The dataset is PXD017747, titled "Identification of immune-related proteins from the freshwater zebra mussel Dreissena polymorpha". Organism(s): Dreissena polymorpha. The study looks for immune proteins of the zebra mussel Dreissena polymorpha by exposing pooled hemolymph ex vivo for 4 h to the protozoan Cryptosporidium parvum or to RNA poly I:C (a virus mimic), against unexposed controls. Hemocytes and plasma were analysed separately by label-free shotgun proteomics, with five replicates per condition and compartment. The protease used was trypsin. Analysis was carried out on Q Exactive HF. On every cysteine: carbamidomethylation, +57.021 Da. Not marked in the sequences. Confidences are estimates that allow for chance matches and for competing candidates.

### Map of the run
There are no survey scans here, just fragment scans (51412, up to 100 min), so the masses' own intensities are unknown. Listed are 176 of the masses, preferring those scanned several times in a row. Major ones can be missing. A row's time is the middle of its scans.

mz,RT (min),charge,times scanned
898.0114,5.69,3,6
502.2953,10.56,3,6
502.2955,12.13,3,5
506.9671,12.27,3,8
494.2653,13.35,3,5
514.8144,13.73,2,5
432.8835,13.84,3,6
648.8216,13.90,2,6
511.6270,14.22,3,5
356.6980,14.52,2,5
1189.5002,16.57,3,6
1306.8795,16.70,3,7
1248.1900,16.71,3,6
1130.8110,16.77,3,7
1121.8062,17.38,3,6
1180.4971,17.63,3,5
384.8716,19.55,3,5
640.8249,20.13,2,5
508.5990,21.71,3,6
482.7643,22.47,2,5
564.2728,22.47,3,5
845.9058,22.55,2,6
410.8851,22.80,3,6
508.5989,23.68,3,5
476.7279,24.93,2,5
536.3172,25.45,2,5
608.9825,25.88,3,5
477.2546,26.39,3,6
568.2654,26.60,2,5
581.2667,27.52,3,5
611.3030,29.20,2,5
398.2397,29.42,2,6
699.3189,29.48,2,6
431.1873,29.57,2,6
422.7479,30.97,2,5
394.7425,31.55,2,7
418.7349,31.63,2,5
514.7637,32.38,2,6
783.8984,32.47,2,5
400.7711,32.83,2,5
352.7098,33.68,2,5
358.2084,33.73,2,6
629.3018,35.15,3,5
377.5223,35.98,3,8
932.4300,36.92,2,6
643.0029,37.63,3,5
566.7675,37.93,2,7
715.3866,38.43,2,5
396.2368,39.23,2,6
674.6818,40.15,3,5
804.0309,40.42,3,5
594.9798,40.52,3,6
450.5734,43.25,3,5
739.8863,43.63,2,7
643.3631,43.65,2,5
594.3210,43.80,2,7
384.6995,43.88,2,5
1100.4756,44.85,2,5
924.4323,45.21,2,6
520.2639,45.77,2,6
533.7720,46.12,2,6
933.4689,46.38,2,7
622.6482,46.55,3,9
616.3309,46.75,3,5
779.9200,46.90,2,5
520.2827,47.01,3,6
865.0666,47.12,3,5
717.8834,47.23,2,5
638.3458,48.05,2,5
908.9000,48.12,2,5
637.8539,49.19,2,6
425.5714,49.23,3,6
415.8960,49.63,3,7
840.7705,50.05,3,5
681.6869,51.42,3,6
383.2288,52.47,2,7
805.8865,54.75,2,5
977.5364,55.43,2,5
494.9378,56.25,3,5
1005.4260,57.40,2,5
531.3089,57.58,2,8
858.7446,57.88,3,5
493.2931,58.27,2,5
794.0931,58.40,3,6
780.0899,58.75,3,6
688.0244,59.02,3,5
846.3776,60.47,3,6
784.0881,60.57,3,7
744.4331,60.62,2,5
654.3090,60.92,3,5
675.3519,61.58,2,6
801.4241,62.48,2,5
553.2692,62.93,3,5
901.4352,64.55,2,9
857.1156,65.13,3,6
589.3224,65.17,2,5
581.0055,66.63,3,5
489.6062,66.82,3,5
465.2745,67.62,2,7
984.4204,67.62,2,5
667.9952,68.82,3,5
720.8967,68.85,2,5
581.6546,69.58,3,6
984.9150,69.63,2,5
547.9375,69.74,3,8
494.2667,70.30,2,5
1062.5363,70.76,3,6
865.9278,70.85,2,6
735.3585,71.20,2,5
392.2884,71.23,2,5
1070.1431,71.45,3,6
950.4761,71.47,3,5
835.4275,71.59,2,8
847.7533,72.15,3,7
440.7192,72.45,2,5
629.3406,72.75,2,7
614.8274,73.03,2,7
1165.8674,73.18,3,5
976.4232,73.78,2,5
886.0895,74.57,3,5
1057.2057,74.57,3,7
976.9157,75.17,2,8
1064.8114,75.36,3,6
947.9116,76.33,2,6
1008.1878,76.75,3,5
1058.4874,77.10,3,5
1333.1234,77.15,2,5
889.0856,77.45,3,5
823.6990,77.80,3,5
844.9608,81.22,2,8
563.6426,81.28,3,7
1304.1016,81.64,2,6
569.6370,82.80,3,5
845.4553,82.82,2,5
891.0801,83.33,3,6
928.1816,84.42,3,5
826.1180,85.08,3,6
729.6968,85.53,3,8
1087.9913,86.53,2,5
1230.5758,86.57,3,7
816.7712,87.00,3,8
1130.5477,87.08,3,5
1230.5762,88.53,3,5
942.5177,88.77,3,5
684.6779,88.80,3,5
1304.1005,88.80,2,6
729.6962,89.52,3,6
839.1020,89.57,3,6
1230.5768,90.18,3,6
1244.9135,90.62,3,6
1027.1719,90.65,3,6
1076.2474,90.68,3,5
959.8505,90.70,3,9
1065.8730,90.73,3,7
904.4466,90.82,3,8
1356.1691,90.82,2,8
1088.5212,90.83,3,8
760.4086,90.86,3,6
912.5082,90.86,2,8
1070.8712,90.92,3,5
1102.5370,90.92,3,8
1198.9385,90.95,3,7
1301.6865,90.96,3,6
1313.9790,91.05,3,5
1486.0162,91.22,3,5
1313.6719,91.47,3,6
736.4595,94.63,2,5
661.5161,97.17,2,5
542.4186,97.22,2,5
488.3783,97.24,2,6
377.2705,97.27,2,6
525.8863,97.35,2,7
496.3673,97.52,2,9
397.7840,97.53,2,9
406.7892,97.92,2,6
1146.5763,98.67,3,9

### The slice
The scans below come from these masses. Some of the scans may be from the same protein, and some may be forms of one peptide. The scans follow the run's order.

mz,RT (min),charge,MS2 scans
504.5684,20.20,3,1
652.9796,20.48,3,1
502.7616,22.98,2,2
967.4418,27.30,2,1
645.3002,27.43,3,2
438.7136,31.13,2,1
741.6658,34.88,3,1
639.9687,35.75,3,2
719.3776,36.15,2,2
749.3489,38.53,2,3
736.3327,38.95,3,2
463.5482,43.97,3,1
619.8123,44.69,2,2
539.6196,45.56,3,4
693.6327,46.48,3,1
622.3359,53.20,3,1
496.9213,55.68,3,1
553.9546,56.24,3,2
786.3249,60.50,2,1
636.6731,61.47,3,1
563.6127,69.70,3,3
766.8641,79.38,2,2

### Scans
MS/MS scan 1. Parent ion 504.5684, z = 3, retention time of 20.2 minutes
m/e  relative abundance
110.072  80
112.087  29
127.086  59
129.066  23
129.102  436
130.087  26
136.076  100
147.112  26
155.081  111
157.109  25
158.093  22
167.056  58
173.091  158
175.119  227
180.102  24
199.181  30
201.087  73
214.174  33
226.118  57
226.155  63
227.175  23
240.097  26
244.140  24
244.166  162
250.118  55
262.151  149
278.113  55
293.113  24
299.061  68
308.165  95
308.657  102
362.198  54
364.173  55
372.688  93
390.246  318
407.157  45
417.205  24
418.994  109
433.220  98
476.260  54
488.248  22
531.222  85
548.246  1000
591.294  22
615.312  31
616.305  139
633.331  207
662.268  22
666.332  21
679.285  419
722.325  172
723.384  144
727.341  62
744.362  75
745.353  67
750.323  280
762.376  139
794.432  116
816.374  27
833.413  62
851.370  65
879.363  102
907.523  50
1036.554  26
Best match: RFEDMAEQDKSR
Probability correct: 0.99
Source protein: HMG box domain-containing protein (DPMN_112028, A0A9D4QPJ6)
Fragment matches: immonium R-NH3 112.09, y1-H2O 157.11, y1-NH3 158.09, int(AE-CO) 173.09, y1 175.12, int(AE) 201.09, y2-H2O 244.14, y2 262.15, y5-H2O++ 308.17, y5-NH3++ 308.66, y6-H2O++ 372.69, y3 390.25, y7++ 417.21, b3 433.22, y4-NH3 488.25, b4-NH3 531.22, b4 548.25, y5-NH3 616.31, y5 633.33, b5 679.29, a6 722.33, y6-H2O 744.36, y6-NH3 745.35, b6 750.32, y6 762.38, y7 833.41, a7 851.37, b7 879.36

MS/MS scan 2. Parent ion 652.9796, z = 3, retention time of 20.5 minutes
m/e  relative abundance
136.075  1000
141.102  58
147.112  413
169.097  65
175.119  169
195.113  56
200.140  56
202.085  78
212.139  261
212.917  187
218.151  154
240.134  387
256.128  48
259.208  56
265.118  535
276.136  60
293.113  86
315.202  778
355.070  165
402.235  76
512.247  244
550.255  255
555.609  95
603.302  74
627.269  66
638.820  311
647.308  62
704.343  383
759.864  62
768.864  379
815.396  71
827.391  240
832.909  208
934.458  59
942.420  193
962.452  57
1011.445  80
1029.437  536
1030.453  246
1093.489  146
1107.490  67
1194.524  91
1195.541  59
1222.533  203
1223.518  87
Best match: YEKEMAAYRGGGGGGASPAK
Probability correct: 0.99
Source protein: HMG box domain-containing protein (DPMN_112028, A0A9D4QPJ6)
Fragment matches: immonium Y 136.08, int(PA-CO) 141.10, y1 147.11, int(PA) 169.10, y2-H2O 200.14, y2 218.15, int(ASP) 256.13, a2 265.12, b2 293.11, y3 315.20, y4 402.24, b4 550.26, y18+++ 555.61, y14++ 603.30, y15++ 638.82, precursor-NH3+++ 647.31, y16++ 704.34, y17-H2O++ 759.86, y17++ 768.86, y11 815.40, y18++ 832.91

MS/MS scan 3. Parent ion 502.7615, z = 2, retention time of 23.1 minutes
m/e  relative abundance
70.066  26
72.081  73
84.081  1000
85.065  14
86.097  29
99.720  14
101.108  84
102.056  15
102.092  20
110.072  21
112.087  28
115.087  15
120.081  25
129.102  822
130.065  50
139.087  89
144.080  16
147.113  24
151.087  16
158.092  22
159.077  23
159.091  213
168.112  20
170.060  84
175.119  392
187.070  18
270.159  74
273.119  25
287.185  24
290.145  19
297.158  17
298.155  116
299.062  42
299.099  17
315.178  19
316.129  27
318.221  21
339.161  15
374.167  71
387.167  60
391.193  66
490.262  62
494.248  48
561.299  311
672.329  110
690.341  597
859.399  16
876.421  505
Best match: KWEAVTDR
Probability correct: 0.99
Source protein: HMG box domain-containing protein (DPMN_112028, A0A9D4QPJ6)
Fragment matches: immonium V 72.08, immonium K-NH3 84.08, a1 101.11, immonium E 102.06, immonium R-NH3 112.09, y1-NH3 158.09, immonium W 159.09, y1 175.12, y2-NH3 273.12, a2 287.19, y2 290.15, b2-NH3 298.16, b2 315.18, int(WE) 316.13, y3-NH3 374.17, int(WEA) 387.17, y3 391.19, y4 490.26, precursor-NH3++ 494.25, y5 561.30, y6-H2O 672.33, y6 690.34, y7-NH3 859.40, y7 876.42

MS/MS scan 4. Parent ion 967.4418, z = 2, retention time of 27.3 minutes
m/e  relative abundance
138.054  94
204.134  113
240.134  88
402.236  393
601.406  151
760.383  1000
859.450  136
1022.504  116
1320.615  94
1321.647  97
Best match: YEKEM(ox)TNYVPSSSPTGK
Probability correct: 0.90
Source protein: HMG box domain-containing protein (DPMN_112028, A0A9D4QPJ6)
Fragment matches: y2 204.13, y4 402.24, y8 760.38, y9 859.45, y10 1022.50

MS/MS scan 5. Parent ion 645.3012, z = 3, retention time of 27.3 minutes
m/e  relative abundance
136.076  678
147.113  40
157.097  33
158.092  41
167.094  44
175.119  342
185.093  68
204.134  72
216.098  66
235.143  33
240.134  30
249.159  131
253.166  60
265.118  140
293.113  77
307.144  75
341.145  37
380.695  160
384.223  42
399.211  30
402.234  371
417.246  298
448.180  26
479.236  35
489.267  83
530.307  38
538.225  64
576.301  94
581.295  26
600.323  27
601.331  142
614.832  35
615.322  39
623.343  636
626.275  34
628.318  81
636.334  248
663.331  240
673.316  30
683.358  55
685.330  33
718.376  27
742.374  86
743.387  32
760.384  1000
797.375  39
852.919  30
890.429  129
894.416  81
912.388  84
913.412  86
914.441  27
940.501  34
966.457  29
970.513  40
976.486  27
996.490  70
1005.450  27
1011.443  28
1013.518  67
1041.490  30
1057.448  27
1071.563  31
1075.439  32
The same neutral mass as scan 4, in a different charge state and at about the same time. Recurring here: scan 4's y2, y4 and y8.
Best match: YEKEM(ox)TNYVPSSSPTGK
Probability correct: 0.99
Source protein: HMG box domain-containing protein (DPMN_112028, A0A9D4QPJ6)
Fragment matches: immonium Y 136.08, y1 147.11, int(PS-CO) 157.10, int(PS) 185.09, y2 204.13, int(TN) 216.10, a2 265.12, b2 293.11, y8++ 380.70, y4-H2O 384.22, y4 402.23, b7-NH3++ 448.18, y5 489.27, b8++ 538.23, y6 576.30, y7 663.33, y8-H2O 742.37, y8 760.38, b8-CH4SO 1011.44, b8 1075.44

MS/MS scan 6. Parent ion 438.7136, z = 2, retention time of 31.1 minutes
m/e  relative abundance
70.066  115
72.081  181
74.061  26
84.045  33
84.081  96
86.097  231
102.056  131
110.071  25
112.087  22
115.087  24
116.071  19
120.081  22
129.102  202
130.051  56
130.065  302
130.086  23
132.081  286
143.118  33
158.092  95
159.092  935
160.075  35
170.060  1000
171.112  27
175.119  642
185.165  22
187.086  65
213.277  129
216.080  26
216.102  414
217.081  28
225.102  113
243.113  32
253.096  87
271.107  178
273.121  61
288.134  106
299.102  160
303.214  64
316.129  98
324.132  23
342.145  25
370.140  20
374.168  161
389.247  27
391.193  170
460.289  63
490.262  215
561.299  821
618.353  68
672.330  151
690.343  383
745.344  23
Against scan 3, this peptide measures about 128.10 Da lighter. Shared peaks include scan 3's y1, y3, y4, y5 and y6.
Best match: WEAVTDR
Probability correct: 0.99
Source protein: HMG box domain-containing protein (DPMN_112028, A0A9D4QPJ6)
Fragment matches: immonium V 72.08, immonium T 74.06, immonium E-H2O 84.05, immonium E 102.06, immonium R-NH3 112.09, int(AV-CO) 143.12, y1-NH3 158.09, immonium W 159.09, int(AV) 171.11, y1 175.12, int(TD) 217.08, y2-NH3 273.12, a2 288.13, b2 316.13, y3-NH3 374.17, y3 391.19, y4 490.26, y5 561.30, y6-H2O 672.33, y6 690.34

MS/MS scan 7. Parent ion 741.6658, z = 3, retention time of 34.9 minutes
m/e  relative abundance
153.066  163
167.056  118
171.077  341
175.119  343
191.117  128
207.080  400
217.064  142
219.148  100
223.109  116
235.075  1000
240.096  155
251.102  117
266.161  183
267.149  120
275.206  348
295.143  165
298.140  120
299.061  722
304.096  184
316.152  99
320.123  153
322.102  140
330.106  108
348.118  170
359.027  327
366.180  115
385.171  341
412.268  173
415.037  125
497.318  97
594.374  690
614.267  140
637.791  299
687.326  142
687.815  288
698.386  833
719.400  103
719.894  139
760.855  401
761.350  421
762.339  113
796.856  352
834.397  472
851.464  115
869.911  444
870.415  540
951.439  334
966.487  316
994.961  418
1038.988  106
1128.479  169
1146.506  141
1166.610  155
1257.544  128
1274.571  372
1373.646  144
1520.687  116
Best match: M(ox)SSYAFFVQCCREEHKK
Probability correct: 0.99
Source protein: HMG box domain-containing protein (DPMN_112028, A0A9D4QPJ6)
Fragment matches: b2-CH4SO 171.08, a2 207.08, b2-H2O 217.06, b2 235.08, y2 275.21, b3-H2O 304.10, b3 322.10, int(AFF) 366.18, y3 412.27, y9++ 637.79, y10++ 687.33, y11++ 760.86, y11++ M+1 761.35, y12++ 834.40, y13++ 869.91, y13++ M+1 870.42, y14++ 951.44, y15++ 994.96, y8 1146.51, y9-NH3 1257.54, y9 1274.57, y10 1373.65, y11 1520.69

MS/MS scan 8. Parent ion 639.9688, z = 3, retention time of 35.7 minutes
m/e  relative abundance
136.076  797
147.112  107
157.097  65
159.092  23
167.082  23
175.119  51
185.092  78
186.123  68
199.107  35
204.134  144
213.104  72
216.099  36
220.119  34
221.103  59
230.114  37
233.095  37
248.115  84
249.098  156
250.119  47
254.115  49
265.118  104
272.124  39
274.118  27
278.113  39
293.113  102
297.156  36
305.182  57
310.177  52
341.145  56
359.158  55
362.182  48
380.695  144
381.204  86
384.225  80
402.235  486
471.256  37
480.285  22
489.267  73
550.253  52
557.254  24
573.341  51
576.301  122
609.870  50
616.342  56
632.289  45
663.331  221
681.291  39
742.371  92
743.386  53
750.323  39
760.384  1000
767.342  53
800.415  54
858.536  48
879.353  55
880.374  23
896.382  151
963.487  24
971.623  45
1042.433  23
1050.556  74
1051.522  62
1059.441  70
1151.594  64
Relative to scan 4, this peptide measures about 15.98 Da lighter. Shared peaks include that scan's y2, y4 and y8.
Best match: YEKEMTNYVPSSSPTGK
Probability correct: 0.99
Source protein: HMG box domain-containing protein (DPMN_112028, A0A9D4QPJ6)
Fragment matches: immonium Y 136.08, y1 147.11, int(PS-CO) 157.10, int(PS-H2O) 167.08, int(PS) 185.09, y2-H2O 186.12, int(PT) 199.11, y2 204.13, int(TN) 216.10, int(MT) 233.10, int(NY-CO) 250.12, int(PSS-H2O) 254.12, a2 265.12, int(PSS) 272.12, int(NY) 278.11, b2 293.11, y3 305.18, int(PSSS) 359.16, y8++ 380.70, y4-H2O 384.23, y4 402.24, y5-H2O 471.26, y5 489.27, b4 550.25, int(PSSSPT) 557.25, y6 576.30, y7 663.33, b5 681.29, y8-H2O 742.37, b13-NH3++ 750.32, y8 760.38, b7-NH3 879.35, b7 896.38, b8 1059.44

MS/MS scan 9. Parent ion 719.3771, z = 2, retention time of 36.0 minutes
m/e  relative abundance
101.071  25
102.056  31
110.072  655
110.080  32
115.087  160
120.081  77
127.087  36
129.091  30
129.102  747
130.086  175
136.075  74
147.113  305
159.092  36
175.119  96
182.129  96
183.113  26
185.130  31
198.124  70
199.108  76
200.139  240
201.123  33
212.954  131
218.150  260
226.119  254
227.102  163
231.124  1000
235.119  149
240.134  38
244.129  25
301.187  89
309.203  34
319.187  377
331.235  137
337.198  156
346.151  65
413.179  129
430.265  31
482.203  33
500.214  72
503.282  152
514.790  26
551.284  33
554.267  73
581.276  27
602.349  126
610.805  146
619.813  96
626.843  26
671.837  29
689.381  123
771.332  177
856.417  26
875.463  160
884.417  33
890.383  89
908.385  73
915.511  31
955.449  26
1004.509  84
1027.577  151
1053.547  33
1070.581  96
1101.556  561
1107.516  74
Best match: AKHPEWSVGDIAK
Probability correct: 0.99
Source protein: HMG box domain-containing protein (DPMN_112028, A0A9D4QPJ6)
Fragment matches: immonium E 102.06, immonium H 110.07, y1-H2O 129.10, y1-NH3 130.09, y1 147.11, immonium W 159.09, b2-H2O 182.13, b2-NH3 183.11, int(IA) 185.13, int(PE-CO) 199.11, b2 200.14, y2-NH3 201.12, y2 218.15, int(SVG-H2O) 226.12, int(PE) 227.10, int(HP) 235.12, int(SVG) 244.13, a3 309.20, b3-H2O 319.19, y3 331.24, b3 337.20, int(PEW) 413.18, int(PEWS) 500.21, y5 503.28, y10++ 551.28, b10++ 554.27, y6 602.35, b11++ 610.81, y11++ 619.81, y7 689.38, y8 875.46, y9 1004.51, y10 1101.56, b10 1107.52

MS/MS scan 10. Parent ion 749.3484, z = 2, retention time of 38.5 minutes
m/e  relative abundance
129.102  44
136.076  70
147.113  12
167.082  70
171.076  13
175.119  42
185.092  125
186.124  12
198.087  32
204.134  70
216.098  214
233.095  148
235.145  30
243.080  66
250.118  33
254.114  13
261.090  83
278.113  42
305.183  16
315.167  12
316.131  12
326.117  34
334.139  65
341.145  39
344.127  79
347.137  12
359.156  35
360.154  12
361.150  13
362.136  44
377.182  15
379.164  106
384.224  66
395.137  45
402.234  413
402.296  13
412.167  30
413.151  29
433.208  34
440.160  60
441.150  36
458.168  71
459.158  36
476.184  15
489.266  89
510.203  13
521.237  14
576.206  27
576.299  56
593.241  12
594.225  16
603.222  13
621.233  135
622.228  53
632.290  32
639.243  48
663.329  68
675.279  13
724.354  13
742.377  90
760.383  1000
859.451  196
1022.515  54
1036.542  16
Compared with scan 8, this peptide measures about 420.20 Da lighter. The peaks in common include that scan's y1, y2, y3, y4, y5, y6, y7 and y8. Shifted by that mass: that scan's b5 to 261.09 (b2 here), b7 to 476.18 (b4 here), b8 to 639.24 (b5 here).
Best match: EMTNYVPSSSPTGK
Probability correct: 0.99
Source protein: HMG box domain-containing protein (DPMN_112028, A0A9D4QPJ6)
Fragment matches: y1-H2O 129.10, immonium Y 136.08, y1 147.11, int(PS-H2O) 167.08, int(PS) 185.09, y2-H2O 186.12, int(TN-H2O) 198.09, y2 204.13, int(TN) 216.10, a2 233.10, b2-H2O 243.08, int(NY-CO) 250.12, b2 261.09, int(NY) 278.11, y3 305.18, a3 334.14, b3-H2O 344.13, int(MTN) 347.14, int(PSSS) 359.16, int(TNY-H2O) 361.15, b3 362.14, int(NYV) 377.18, int(TNY) 379.16, y4-H2O 384.22, y4 402.23, b4-H2O 458.17, b4-NH3 459.16, b4 476.18, y5 489.27, int(MTNY) 510.20, y6 576.30, b5-H2O 621.23, b5 639.24, y7 663.33, y8-H2O 742.38, y8 760.38, y9 859.45, y10 1022.52

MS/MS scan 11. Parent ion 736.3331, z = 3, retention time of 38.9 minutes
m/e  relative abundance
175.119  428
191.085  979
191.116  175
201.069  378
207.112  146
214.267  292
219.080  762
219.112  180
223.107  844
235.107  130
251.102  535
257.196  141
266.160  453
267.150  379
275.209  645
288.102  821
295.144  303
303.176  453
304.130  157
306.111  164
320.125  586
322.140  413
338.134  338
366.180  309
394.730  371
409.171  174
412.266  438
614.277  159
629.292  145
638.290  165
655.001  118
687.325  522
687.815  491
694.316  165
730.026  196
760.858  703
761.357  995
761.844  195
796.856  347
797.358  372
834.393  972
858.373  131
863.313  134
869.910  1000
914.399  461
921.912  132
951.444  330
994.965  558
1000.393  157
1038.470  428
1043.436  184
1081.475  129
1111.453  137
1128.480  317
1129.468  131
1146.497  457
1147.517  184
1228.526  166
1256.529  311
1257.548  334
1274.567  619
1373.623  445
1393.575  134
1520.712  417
Compared with scan 7, the neutral mass is about 16.00 Da lighter. The peaks in common include scan 7's y9, y10++, y11, y11++, y12++, y13++, y14++ and y15++. Moved by the same mass: scan 7's b2 to 219.08, b3 to 306.11.
Best match: MSSYAFFVQCCREEHKK
Probability correct: 0.99
Source protein: HMG box domain-containing protein (DPMN_112028, A0A9D4QPJ6)
Fragment matches: a2 191.09, int(AF-CO) 191.12, b2-H2O 201.07, int(YA-CO) 207.11, b2 219.08, int(AF) 219.11, int(SY-CO) 223.11, int(YA) 235.11, int(SY) 251.10, y2-H2O 257.20, int(HK) 266.16, int(FF-CO) 267.15, y2 275.21, b3-H2O 288.10, int(FF) 295.14, int(SYA-H2O) 304.13, b3 306.11, int(SSY-H2O) 320.13, int(SYA) 322.14, int(SSY) 338.13, int(AFF) 366.18, int(SSYA) 409.17, y3 412.27, y10++ 687.33, y11++ 760.86, y11++ M+1 761.36, y12++ 834.39, y13++ 869.91, y14++ 951.44, y15++ 994.97, y16++ 1038.47, y9-NH3 1257.55, y9 1274.57, y11 1520.71

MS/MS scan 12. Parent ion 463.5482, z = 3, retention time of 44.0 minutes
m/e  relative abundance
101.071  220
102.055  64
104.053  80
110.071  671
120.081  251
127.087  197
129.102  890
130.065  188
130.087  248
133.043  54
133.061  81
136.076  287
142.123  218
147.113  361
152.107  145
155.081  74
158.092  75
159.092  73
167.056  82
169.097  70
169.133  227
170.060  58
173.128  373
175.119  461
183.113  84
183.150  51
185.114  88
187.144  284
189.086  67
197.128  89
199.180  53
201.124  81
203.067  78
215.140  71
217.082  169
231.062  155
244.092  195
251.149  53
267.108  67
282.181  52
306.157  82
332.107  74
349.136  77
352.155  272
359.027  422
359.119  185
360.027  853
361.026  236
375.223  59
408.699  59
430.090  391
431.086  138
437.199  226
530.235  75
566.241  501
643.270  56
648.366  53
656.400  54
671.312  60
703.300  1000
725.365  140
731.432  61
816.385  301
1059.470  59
Best match: LTDDQIHEMMR
Probability correct: 0.99
Source protein: EF-hand domain-containing protein (DPMN_183319, A0A9D4DFU4)
Fragment matches: immonium Q 101.07, immonium E 102.06, immonium M 104.05, immonium H 110.07, y1-NH3 158.09, y1 175.12, a2 187.14, b2-H2O 197.13, b2 215.14, y2 306.16, int(TDD) 332.11, y5++ 352.16, int(DDQ) 359.12, y6++ 408.70, y3 437.20, y8++ 530.24, y4 566.24, y5 703.30, y6 816.39, y8 1059.47

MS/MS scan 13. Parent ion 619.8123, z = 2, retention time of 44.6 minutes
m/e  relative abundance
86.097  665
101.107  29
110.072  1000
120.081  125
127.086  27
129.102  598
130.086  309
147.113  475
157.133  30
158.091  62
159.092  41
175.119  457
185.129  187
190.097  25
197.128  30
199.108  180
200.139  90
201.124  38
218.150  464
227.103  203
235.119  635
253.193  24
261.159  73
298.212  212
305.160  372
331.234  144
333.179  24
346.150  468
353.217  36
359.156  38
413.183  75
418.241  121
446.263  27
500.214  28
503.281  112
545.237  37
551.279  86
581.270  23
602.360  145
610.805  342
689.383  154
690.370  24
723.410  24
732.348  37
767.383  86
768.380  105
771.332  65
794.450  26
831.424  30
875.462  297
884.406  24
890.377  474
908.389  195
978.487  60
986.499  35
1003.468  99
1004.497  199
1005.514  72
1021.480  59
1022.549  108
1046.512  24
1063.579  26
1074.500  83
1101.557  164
Against scan 9, the neutral mass is about 199.13 Da lighter. Recurring here: that scan's y2, y3, y5, y7, y8, y9, y10 and y10++. Moved by the same mass: that scan's b10 to 908.39 (b8 here).
Best match: HPEWSVGDIAK
Probability correct: 0.99
Source protein: HMG box domain-containing protein (DPMN_112028, A0A9D4QPJ6)
Fragment matches: immonium L/I 86.10, immonium K 101.11, immonium H 110.07, y1-H2O 129.10, y1-NH3 130.09, y1 147.11, int(IA-CO) 157.13, immonium W 159.09, int(IA) 185.13, int(PE-CO) 199.11, y2-H2O 200.14, y2-NH3 201.12, y2 218.15, int(PE) 227.10, b2 235.12, y3 331.23, b3-H2O 346.15, int(SVGD) 359.16, int(PEW) 413.18, y4 446.26, int(PEWS) 500.21, y5 503.28, y10++ 551.28, precursor-H2O++ 610.81, y7 689.38, y8 875.46, b8-H2O 890.38, b8 908.39, y9-H2O 986.50, b9-H2O 1003.47, y9 1004.50, b9 1021.48, b10-H2O 1074.50, y10 1101.56

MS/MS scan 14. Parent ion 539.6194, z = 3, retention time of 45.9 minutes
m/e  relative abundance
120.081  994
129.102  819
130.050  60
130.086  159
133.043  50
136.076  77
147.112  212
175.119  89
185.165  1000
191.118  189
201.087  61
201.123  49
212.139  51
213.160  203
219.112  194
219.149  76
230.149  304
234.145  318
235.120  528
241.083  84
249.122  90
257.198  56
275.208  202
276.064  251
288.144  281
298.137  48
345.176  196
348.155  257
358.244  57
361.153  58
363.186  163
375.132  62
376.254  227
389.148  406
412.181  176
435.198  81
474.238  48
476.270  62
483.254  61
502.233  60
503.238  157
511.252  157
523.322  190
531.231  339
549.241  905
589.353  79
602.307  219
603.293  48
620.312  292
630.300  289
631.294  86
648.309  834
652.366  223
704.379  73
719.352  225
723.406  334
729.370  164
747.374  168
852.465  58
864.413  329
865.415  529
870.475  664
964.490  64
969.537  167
Best match: HPAENVVFAEFTKK
Probability correct: 0.99
Source protein: HMG box domain-containing protein (DPMN_112028, A0A9D4QPJ6)
Fragment matches: immonium F 120.08, y1-H2O 129.10, y1-NH3 130.09, y1 147.11, int(FA-CO) 191.12, int(AE) 201.09, int(TK-H2O) 212.14, int(FA) 219.11, int(TK) 230.15, b2 235.12, int(FT) 249.12, y2-H2O 257.20, y2 275.21, b3-H2O 288.14, int(PAE) 298.14, int(FAE) 348.16, y3-H2O 358.24, y3 376.25, int(PAEN) 412.18, b4 435.20, b9-H2O++ 474.24, y8-H2O++ 476.27, int(PAENV) 511.25, y4 523.32, b5-H2O 531.23, b5 549.24, a6 620.31, b6-H2O 630.30, b6 648.31, y5 652.37, y6 723.41, b7-H2O 729.37, b7 747.37, y7-H2O 852.47, y7 870.48, y8 969.54
Likely also present: IVCDLIESK, charge 2, m/z 538.79; its peaks: b2 213.16, y2 234.15, y3 363.19, y5 589.35, y6 704.38, y7 864.41

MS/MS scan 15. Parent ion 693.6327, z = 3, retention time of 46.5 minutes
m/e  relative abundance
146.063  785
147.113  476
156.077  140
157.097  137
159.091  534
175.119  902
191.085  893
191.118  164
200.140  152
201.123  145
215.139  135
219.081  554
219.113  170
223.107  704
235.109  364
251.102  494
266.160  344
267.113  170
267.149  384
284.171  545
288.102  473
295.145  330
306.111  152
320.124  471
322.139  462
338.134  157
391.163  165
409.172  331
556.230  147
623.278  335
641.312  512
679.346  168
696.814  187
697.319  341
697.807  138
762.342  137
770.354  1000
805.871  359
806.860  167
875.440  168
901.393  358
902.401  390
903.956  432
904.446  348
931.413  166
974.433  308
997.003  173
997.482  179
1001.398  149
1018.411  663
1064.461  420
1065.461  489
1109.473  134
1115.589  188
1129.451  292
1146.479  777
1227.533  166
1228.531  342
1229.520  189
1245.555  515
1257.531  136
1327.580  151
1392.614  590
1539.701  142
Relative to scan 11, the neutral mass is about 128.10 Da lighter. Recurring here: scan 11's b2 and b3. Shifted by that mass, divided by the ion's charge: that scan's y2 to 147.11 (y1 here), y3 to 284.17 (y2 here), y9 to 1146.48 (y8 here), y10++ to 623.28 (y9++ here), y11 to 1392.61 (y10 here).
Best match: MSSYAFFVQCCREEHK
Probability correct: 0.99
Source protein: HMG box domain-containing protein (DPMN_112028, A0A9D4QPJ6)
Fragment matches: y1 147.11, a2 191.09, int(AF-CO) 191.12, b2 219.08, int(AF) 219.11, int(SY-CO) 223.11, int(YA) 235.11, int(SY) 251.10, y2-H2O 266.16, y2-NH3 267.15, y2 284.17, b3-H2O 288.10, int(FF) 295.15, b3 306.11, int(SSY-H2O) 320.12, int(SYA) 322.14, int(SSY) 338.13, int(SSYA) 409.17, y9++ 623.28, y10++ 696.81, y11++ 770.35, y12++ 805.87, y15++ 974.43, y7-NH3 1001.40, y7 1018.41, y8-NH3 1129.45, y8 1146.48, y9-H2O 1227.53, y9-NH3 1228.53, y9 1245.56, y10 1392.61, y11 1539.70

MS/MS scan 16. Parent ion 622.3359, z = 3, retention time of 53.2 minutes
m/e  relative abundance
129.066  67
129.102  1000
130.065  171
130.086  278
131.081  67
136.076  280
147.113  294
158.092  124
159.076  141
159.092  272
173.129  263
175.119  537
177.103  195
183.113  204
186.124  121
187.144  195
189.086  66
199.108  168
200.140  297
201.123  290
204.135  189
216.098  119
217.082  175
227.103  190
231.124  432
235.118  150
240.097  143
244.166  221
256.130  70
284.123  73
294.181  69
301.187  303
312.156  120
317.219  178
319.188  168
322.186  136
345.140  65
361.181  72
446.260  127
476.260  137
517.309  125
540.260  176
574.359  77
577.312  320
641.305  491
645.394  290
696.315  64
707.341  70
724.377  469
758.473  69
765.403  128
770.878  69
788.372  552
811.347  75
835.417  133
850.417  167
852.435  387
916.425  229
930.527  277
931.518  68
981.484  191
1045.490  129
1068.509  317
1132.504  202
Compared with scan 9, this peptide measures about 427.25 Da heavier. The peaks in common include that scan's b2 and y1. Moved by the same mass: that scan's y2 to 645.39 (y6 here), y3 to 758.47 (y7 here), y5 to 930.53 (y9 here).
Best match: AKHPEWSVGDIAKELGK
Probability correct: 0.99
Source protein: HMG box domain-containing protein (DPMN_112028, A0A9D4QPJ6)
Fragment matches: y1-H2O 129.10, y1-NH3 130.09, y1 147.11, immonium W 159.09, b2-NH3 183.11, y2-H2O 186.12, b2 200.14, y2 204.14, y3 317.22, b3-H2O 319.19, y4 446.26, y5 574.36, y6 645.39, y7 758.47, y9 930.53

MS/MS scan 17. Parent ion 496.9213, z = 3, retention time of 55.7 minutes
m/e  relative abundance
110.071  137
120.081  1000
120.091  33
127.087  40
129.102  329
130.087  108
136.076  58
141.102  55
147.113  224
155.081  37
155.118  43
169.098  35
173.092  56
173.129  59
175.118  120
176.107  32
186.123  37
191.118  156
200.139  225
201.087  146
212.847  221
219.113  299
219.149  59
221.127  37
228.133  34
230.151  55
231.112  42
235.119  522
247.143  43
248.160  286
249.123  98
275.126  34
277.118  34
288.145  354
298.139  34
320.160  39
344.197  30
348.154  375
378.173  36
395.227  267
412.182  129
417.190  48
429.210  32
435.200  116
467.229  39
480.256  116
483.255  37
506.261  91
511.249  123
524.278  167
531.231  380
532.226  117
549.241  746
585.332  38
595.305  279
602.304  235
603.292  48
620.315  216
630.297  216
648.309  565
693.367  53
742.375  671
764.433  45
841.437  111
Relative to scan 14, the neutral mass is about 128.09 Da lighter. Shared peaks include scan 14's b2, b4, b5, b6 and y1. Shifted by that mass: that scan's y3 to 248.16 (y2 here), y4 to 395.23 (y3 here), y5 to 524.28 (y4 here), y6 to 595.31 (y5 here), y7 to 742.38 (y6 here).
Best match: HPAENVVFAEFTK
Probability correct: 0.99
Source protein: HMG box domain-containing protein (DPMN_112028, A0A9D4QPJ6)
Fragment matches: immonium H 110.07, immonium F 120.08, y1-H2O 129.10, y1-NH3 130.09, int(PA-CO) 141.10, y1 147.11, int(PA) 169.10, int(AE-CO) 173.09, int(FA-CO) 191.12, int(AE) 201.09, int(FA) 219.11, int(VF-CO) 219.15, int(FT-CO) 221.13, y2-H2O 230.15, int(FT-H2O) 231.11, b2 235.12, int(VF) 247.14, y2 248.16, int(FT) 249.12, b5++ 275.13, int(EF) 277.12, b3-H2O 288.15, int(PAE) 298.14, int(FAE) 348.15, y3 395.23, int(PAEN) 412.18, b4-H2O 417.19, b4 435.20, b9++ 483.26, y4-H2O 506.26, int(PAENV) 511.25, y4 524.28, b5-H2O 531.23, b5 549.24, y5 595.31, a6 620.32, b6-H2O 630.30, b6 648.31, y6 742.38, y7 841.44

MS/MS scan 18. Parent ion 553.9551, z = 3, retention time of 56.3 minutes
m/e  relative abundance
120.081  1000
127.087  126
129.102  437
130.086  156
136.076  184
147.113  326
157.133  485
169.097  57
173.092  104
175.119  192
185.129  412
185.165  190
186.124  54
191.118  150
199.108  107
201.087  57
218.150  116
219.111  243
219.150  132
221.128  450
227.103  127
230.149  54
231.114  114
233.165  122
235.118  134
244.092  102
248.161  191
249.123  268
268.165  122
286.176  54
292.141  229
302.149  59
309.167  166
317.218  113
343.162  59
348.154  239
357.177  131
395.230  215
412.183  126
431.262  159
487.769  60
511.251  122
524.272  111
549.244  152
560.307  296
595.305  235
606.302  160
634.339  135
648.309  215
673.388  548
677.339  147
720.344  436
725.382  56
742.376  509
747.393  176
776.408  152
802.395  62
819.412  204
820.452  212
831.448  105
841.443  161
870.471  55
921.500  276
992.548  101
Relative to scan 17, the neutral mass is about 171.10 Da heavier. Shared peaks include that scan's y1, y2, y3, y4, y5, y6 and y7. Moved by the same mass: that scan's b4 to 606.30 (b5 here), b5 to 720.34 (b6 here), b6 to 819.41 (b7 here).
Best match: K(carb)HPAENVVFAEFTK
Probability correct: 0.85
Next best: something unlisted, 0.15
Source protein: HMG box domain-containing protein (DPMN_112028, A0A9D4QPJ6)
Fragment matches: immonium F 120.08, y1-H2O 129.10, y1-NH3 130.09, y1 147.11, y2-H2O 230.15, y2 248.16, b2-NH3 292.14, b2 309.17, int(ENV) 343.16, int(FAE) 348.15, y3 395.23, int(PAEN) 412.18, int(PAENV) 511.25, y4 524.27, y5 595.31, b5 606.30, b6 720.34, y6 742.38, b7-NH3 802.40, b7 819.41, y7 841.44

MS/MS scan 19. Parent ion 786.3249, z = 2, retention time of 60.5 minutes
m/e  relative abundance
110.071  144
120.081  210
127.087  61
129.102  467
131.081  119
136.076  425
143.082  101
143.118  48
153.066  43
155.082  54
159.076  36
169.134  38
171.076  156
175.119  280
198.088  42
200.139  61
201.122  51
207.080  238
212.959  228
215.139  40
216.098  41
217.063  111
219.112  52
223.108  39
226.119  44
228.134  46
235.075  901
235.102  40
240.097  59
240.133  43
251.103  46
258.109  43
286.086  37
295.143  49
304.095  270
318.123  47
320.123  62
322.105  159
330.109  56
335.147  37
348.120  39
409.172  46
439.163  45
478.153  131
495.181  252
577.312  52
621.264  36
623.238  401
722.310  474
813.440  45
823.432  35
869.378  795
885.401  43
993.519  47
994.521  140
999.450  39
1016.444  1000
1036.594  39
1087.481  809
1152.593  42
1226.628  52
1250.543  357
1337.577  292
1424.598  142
Relative to scan 7, the neutral mass is about 651.34 Da lighter. Recurring here: scan 7's b2 and b3. Shifted by that mass: scan 7's y9 to 623.24 (y4 here), y10 to 722.31 (y5 here).
Best match: M(ox)SSYAFFVQCCR
Probability correct: 0.99
Source protein: HMG box domain-containing protein (DPMN_112028, A0A9D4QPJ6)
Fragment matches: immonium F 120.08, immonium Y 136.08, b2-CH4SO 171.08, y1 175.12, int(VQ-CO) 200.14, a2 207.08, b2-H2O 217.06, int(AF) 219.11, int(SY-CO) 223.11, int(VQ) 228.13, b2 235.08, int(SY) 251.10, b3-CH4SO 258.11, int(FF) 295.14, b3-H2O 304.10, y2-NH3 318.12, b3 322.11, y2 335.15, int(SSYA) 409.17, y3-NH3 478.15, y3 495.18, y4 623.24, y5 722.31, y6 869.38, y7 1016.44, y8 1087.48, y9 1250.54, y10 1337.58, y11 1424.60

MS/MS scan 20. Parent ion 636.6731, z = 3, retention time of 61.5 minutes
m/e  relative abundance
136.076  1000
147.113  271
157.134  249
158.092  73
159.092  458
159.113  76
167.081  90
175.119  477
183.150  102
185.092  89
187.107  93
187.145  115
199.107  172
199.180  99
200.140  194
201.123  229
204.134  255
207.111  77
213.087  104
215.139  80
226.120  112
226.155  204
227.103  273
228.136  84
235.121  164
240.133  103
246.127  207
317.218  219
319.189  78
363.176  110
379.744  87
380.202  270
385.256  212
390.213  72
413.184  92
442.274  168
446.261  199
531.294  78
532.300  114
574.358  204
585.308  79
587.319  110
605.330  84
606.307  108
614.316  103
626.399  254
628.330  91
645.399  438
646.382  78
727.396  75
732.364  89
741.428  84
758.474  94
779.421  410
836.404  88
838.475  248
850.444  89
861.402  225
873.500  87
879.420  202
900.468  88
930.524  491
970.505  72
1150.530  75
Compared with scan 16, this peptide measures about 43.01 Da heavier. Recurring here: that scan's y1, y2, y3, y4, y5, y6, y7 and y9.
Best match: AK(carb)HPEWSVGDIAKELGK
Probability correct: 0.80
Next best: (carb)-AKHPEWSVGDIAKELGK, 0.10
Localization is not certain.
Source protein: HMG box domain-containing protein (DPMN_112028, A0A9D4QPJ6)
Fragment matches (best match): y1 147.11, immonium W 159.09, y3++ 159.11, y2-NH3 187.11, y2 204.13, b2-NH3 226.12, y3 317.22, b3-NH3 363.18, y7++ 379.74, b3 380.20, int(PEW) 413.18, y4 446.26, y5 574.36, b5 606.31, y6 645.40, y7 758.47, b7-H2O 861.40, y8 873.50, b7 879.42, y9 930.52, b10 1150.53

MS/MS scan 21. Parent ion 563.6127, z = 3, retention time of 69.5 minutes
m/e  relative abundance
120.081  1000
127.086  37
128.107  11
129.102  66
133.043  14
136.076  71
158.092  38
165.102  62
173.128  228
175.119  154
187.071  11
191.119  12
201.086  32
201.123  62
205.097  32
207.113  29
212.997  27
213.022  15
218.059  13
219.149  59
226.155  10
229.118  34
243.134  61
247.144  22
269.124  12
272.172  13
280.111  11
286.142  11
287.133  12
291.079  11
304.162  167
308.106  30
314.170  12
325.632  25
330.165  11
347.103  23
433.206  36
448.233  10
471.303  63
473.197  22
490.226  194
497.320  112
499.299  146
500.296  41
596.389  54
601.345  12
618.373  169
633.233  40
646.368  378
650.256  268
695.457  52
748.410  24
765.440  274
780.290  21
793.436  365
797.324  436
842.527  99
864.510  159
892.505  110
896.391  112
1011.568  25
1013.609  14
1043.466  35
Best match: RALSAFFVFCGEER
Probability correct: 0.99
Source protein: HMG box domain-containing protein (DPMN_112028, A0A9D4QPJ6)
Fragment matches: immonium F 120.08, immonium C(cam) 133.04, y1-NH3 158.09, int(LS-CO) 173.13, y1 175.12, int(GE) 187.07, int(LS) 201.12, int(CG) 218.06, int(FV-CO) 219.15, int(FV) 247.14, int(FC-CO) 280.11, y2-NH3 287.13, y2 304.16, int(FC) 308.11, y5++ 325.63, int(CGE) 347.10, y3 433.21, a5 471.30, y4-NH3 473.20, y4 490.23, b5 499.30, a6 618.37, y5-NH3 633.23, b6 646.37, y5 650.26, a7 765.44, b7 793.44, y6 797.32, a8 864.51, b8 892.51, y7 896.39, y8 1043.47

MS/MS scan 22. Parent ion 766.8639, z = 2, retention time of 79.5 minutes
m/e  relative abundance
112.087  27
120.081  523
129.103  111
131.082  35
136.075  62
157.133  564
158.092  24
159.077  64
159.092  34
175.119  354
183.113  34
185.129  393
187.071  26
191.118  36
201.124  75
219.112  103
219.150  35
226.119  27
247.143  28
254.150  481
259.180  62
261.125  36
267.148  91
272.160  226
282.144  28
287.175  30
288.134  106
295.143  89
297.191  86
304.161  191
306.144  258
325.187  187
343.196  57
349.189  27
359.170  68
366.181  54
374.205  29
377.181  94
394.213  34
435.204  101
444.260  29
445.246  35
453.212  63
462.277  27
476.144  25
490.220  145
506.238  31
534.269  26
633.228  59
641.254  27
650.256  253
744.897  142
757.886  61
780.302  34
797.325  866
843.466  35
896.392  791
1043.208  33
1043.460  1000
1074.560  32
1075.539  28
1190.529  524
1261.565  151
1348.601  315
Compared with scan 21, the neutral mass is about 156.10 Da lighter. Shared peaks include that scan's y1, y2, y4, y5, y6, y7 and y8. Moved by the same mass: scan 21's b5 to 343.20 (b4 here).
Best match: ALSAFFVFCGEER
Probability correct: 0.99
Source protein: HMG box domain-containing protein (DPMN_112028, A0A9D4QPJ6)
Fragment matches: immonium R-NH3 112.09, immonium F 120.08, int(SA-CO) 131.08, a2 157.13, y1-NH3 158.09, int(SA) 159.08, y1 175.12, int(LS-H2O) 183.11, b2 185.13, int(GE) 187.07, int(AF-CO) 191.12, int(LS) 201.12, int(AF) 219.11, int(FV-CO) 219.15, int(FV) 247.14, b3-H2O 254.15, int(FF-CO) 267.15, b3 272.16, int(SAF-H2O) 288.13, int(FF) 295.14, y2 304.16, int(SAF) 306.14, b4-H2O 325.19, b4 343.20, int(AFF) 366.18, int(FFV) 394.21, int(SAFF) 453.21, int(CGEE) 476.14, y4 490.22, y5-NH3 633.23, y5 650.26, y6-NH3 780.30, y6 797.33, y7 896.39, y8 1043.46, y9 1190.53, y10 1261.57, y11 1348.60

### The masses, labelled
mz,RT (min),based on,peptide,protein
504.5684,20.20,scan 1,RFEDMAEQDKSR,HMG box domain-containing protein (A0A9D4QPJ6)
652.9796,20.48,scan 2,YEKEMAAYRGGGGGGASPAK,HMG box domain-containing protein (A0A9D4QPJ6)
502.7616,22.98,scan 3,KWEAVTDR,HMG box domain-containing protein (A0A9D4QPJ6)
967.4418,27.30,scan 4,YEKEM(ox)TNYVPSSSPTGK,HMG box domain-containing protein (A0A9D4QPJ6)
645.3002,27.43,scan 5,YEKEM(ox)TNYVPSSSPTGK,HMG box domain-containing protein (A0A9D4QPJ6)
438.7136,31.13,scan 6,WEAVTDR,HMG box domain-containing protein (A0A9D4QPJ6)
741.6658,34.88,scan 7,M(ox)SSYAFFVQCCREEHKK,HMG box domain-containing protein (A0A9D4QPJ6)
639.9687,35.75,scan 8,YEKEMTNYVPSSSPTGK,HMG box domain-containing protein (A0A9D4QPJ6)
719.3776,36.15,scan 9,AKHPEWSVGDIAK,HMG box domain-containing protein (A0A9D4QPJ6)
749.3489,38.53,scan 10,EMTNYVPSSSPTGK,HMG box domain-containing protein (A0A9D4QPJ6)
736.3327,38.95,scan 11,MSSYAFFVQCCREEHKK,HMG box domain-containing protein (A0A9D4QPJ6)
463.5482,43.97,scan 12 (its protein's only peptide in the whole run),LTDDQIHEMMR,EF-hand domain-containing protein (A0A9D4DFU4) (rests on one peptide)
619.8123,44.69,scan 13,HPEWSVGDIAK,HMG box domain-containing protein (A0A9D4QPJ6)
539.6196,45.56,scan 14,HPAENVVFAEFTKK,HMG box domain-containing protein (A0A9D4QPJ6)
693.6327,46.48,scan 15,MSSYAFFVQCCREEHK,HMG box domain-containing protein (A0A9D4QPJ6)
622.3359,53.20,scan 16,AKHPEWSVGDIAKELGK,HMG box domain-containing protein (A0A9D4QPJ6)
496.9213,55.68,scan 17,HPAENVVFAEFTK,HMG box domain-containing protein (A0A9D4QPJ6)
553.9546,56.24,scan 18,K(carb)HPAENVVFAEFTK,HMG box domain-containing protein (A0A9D4QPJ6)
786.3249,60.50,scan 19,M(ox)SSYAFFVQCCR,HMG box domain-containing protein (A0A9D4QPJ6)
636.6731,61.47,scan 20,AK(carb)HPEWSVGDIAKELGK (site uncertain),HMG box domain-containing protein (A0A9D4QPJ6)
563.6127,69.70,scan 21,RALSAFFVFCGEER,HMG box domain-containing protein (A0A9D4QPJ6)
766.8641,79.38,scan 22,ALSAFFVFCGEER,HMG box domain-containing protein (A0A9D4QPJ6)

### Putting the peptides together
- Scans 1, 2, 3, 4, 5, 6, 7, 8, 9, 10, 11, 13, 14, 15, 16, 17, 18, 19, 20, 21 and 22: 17 peptides of HMG box domain-containing protein (DPMN_112028, A0A9D4QPJ6). These scans cover residues 12-43, 58-86, 99-112, 117-141 and 155-174 of its 205 residues.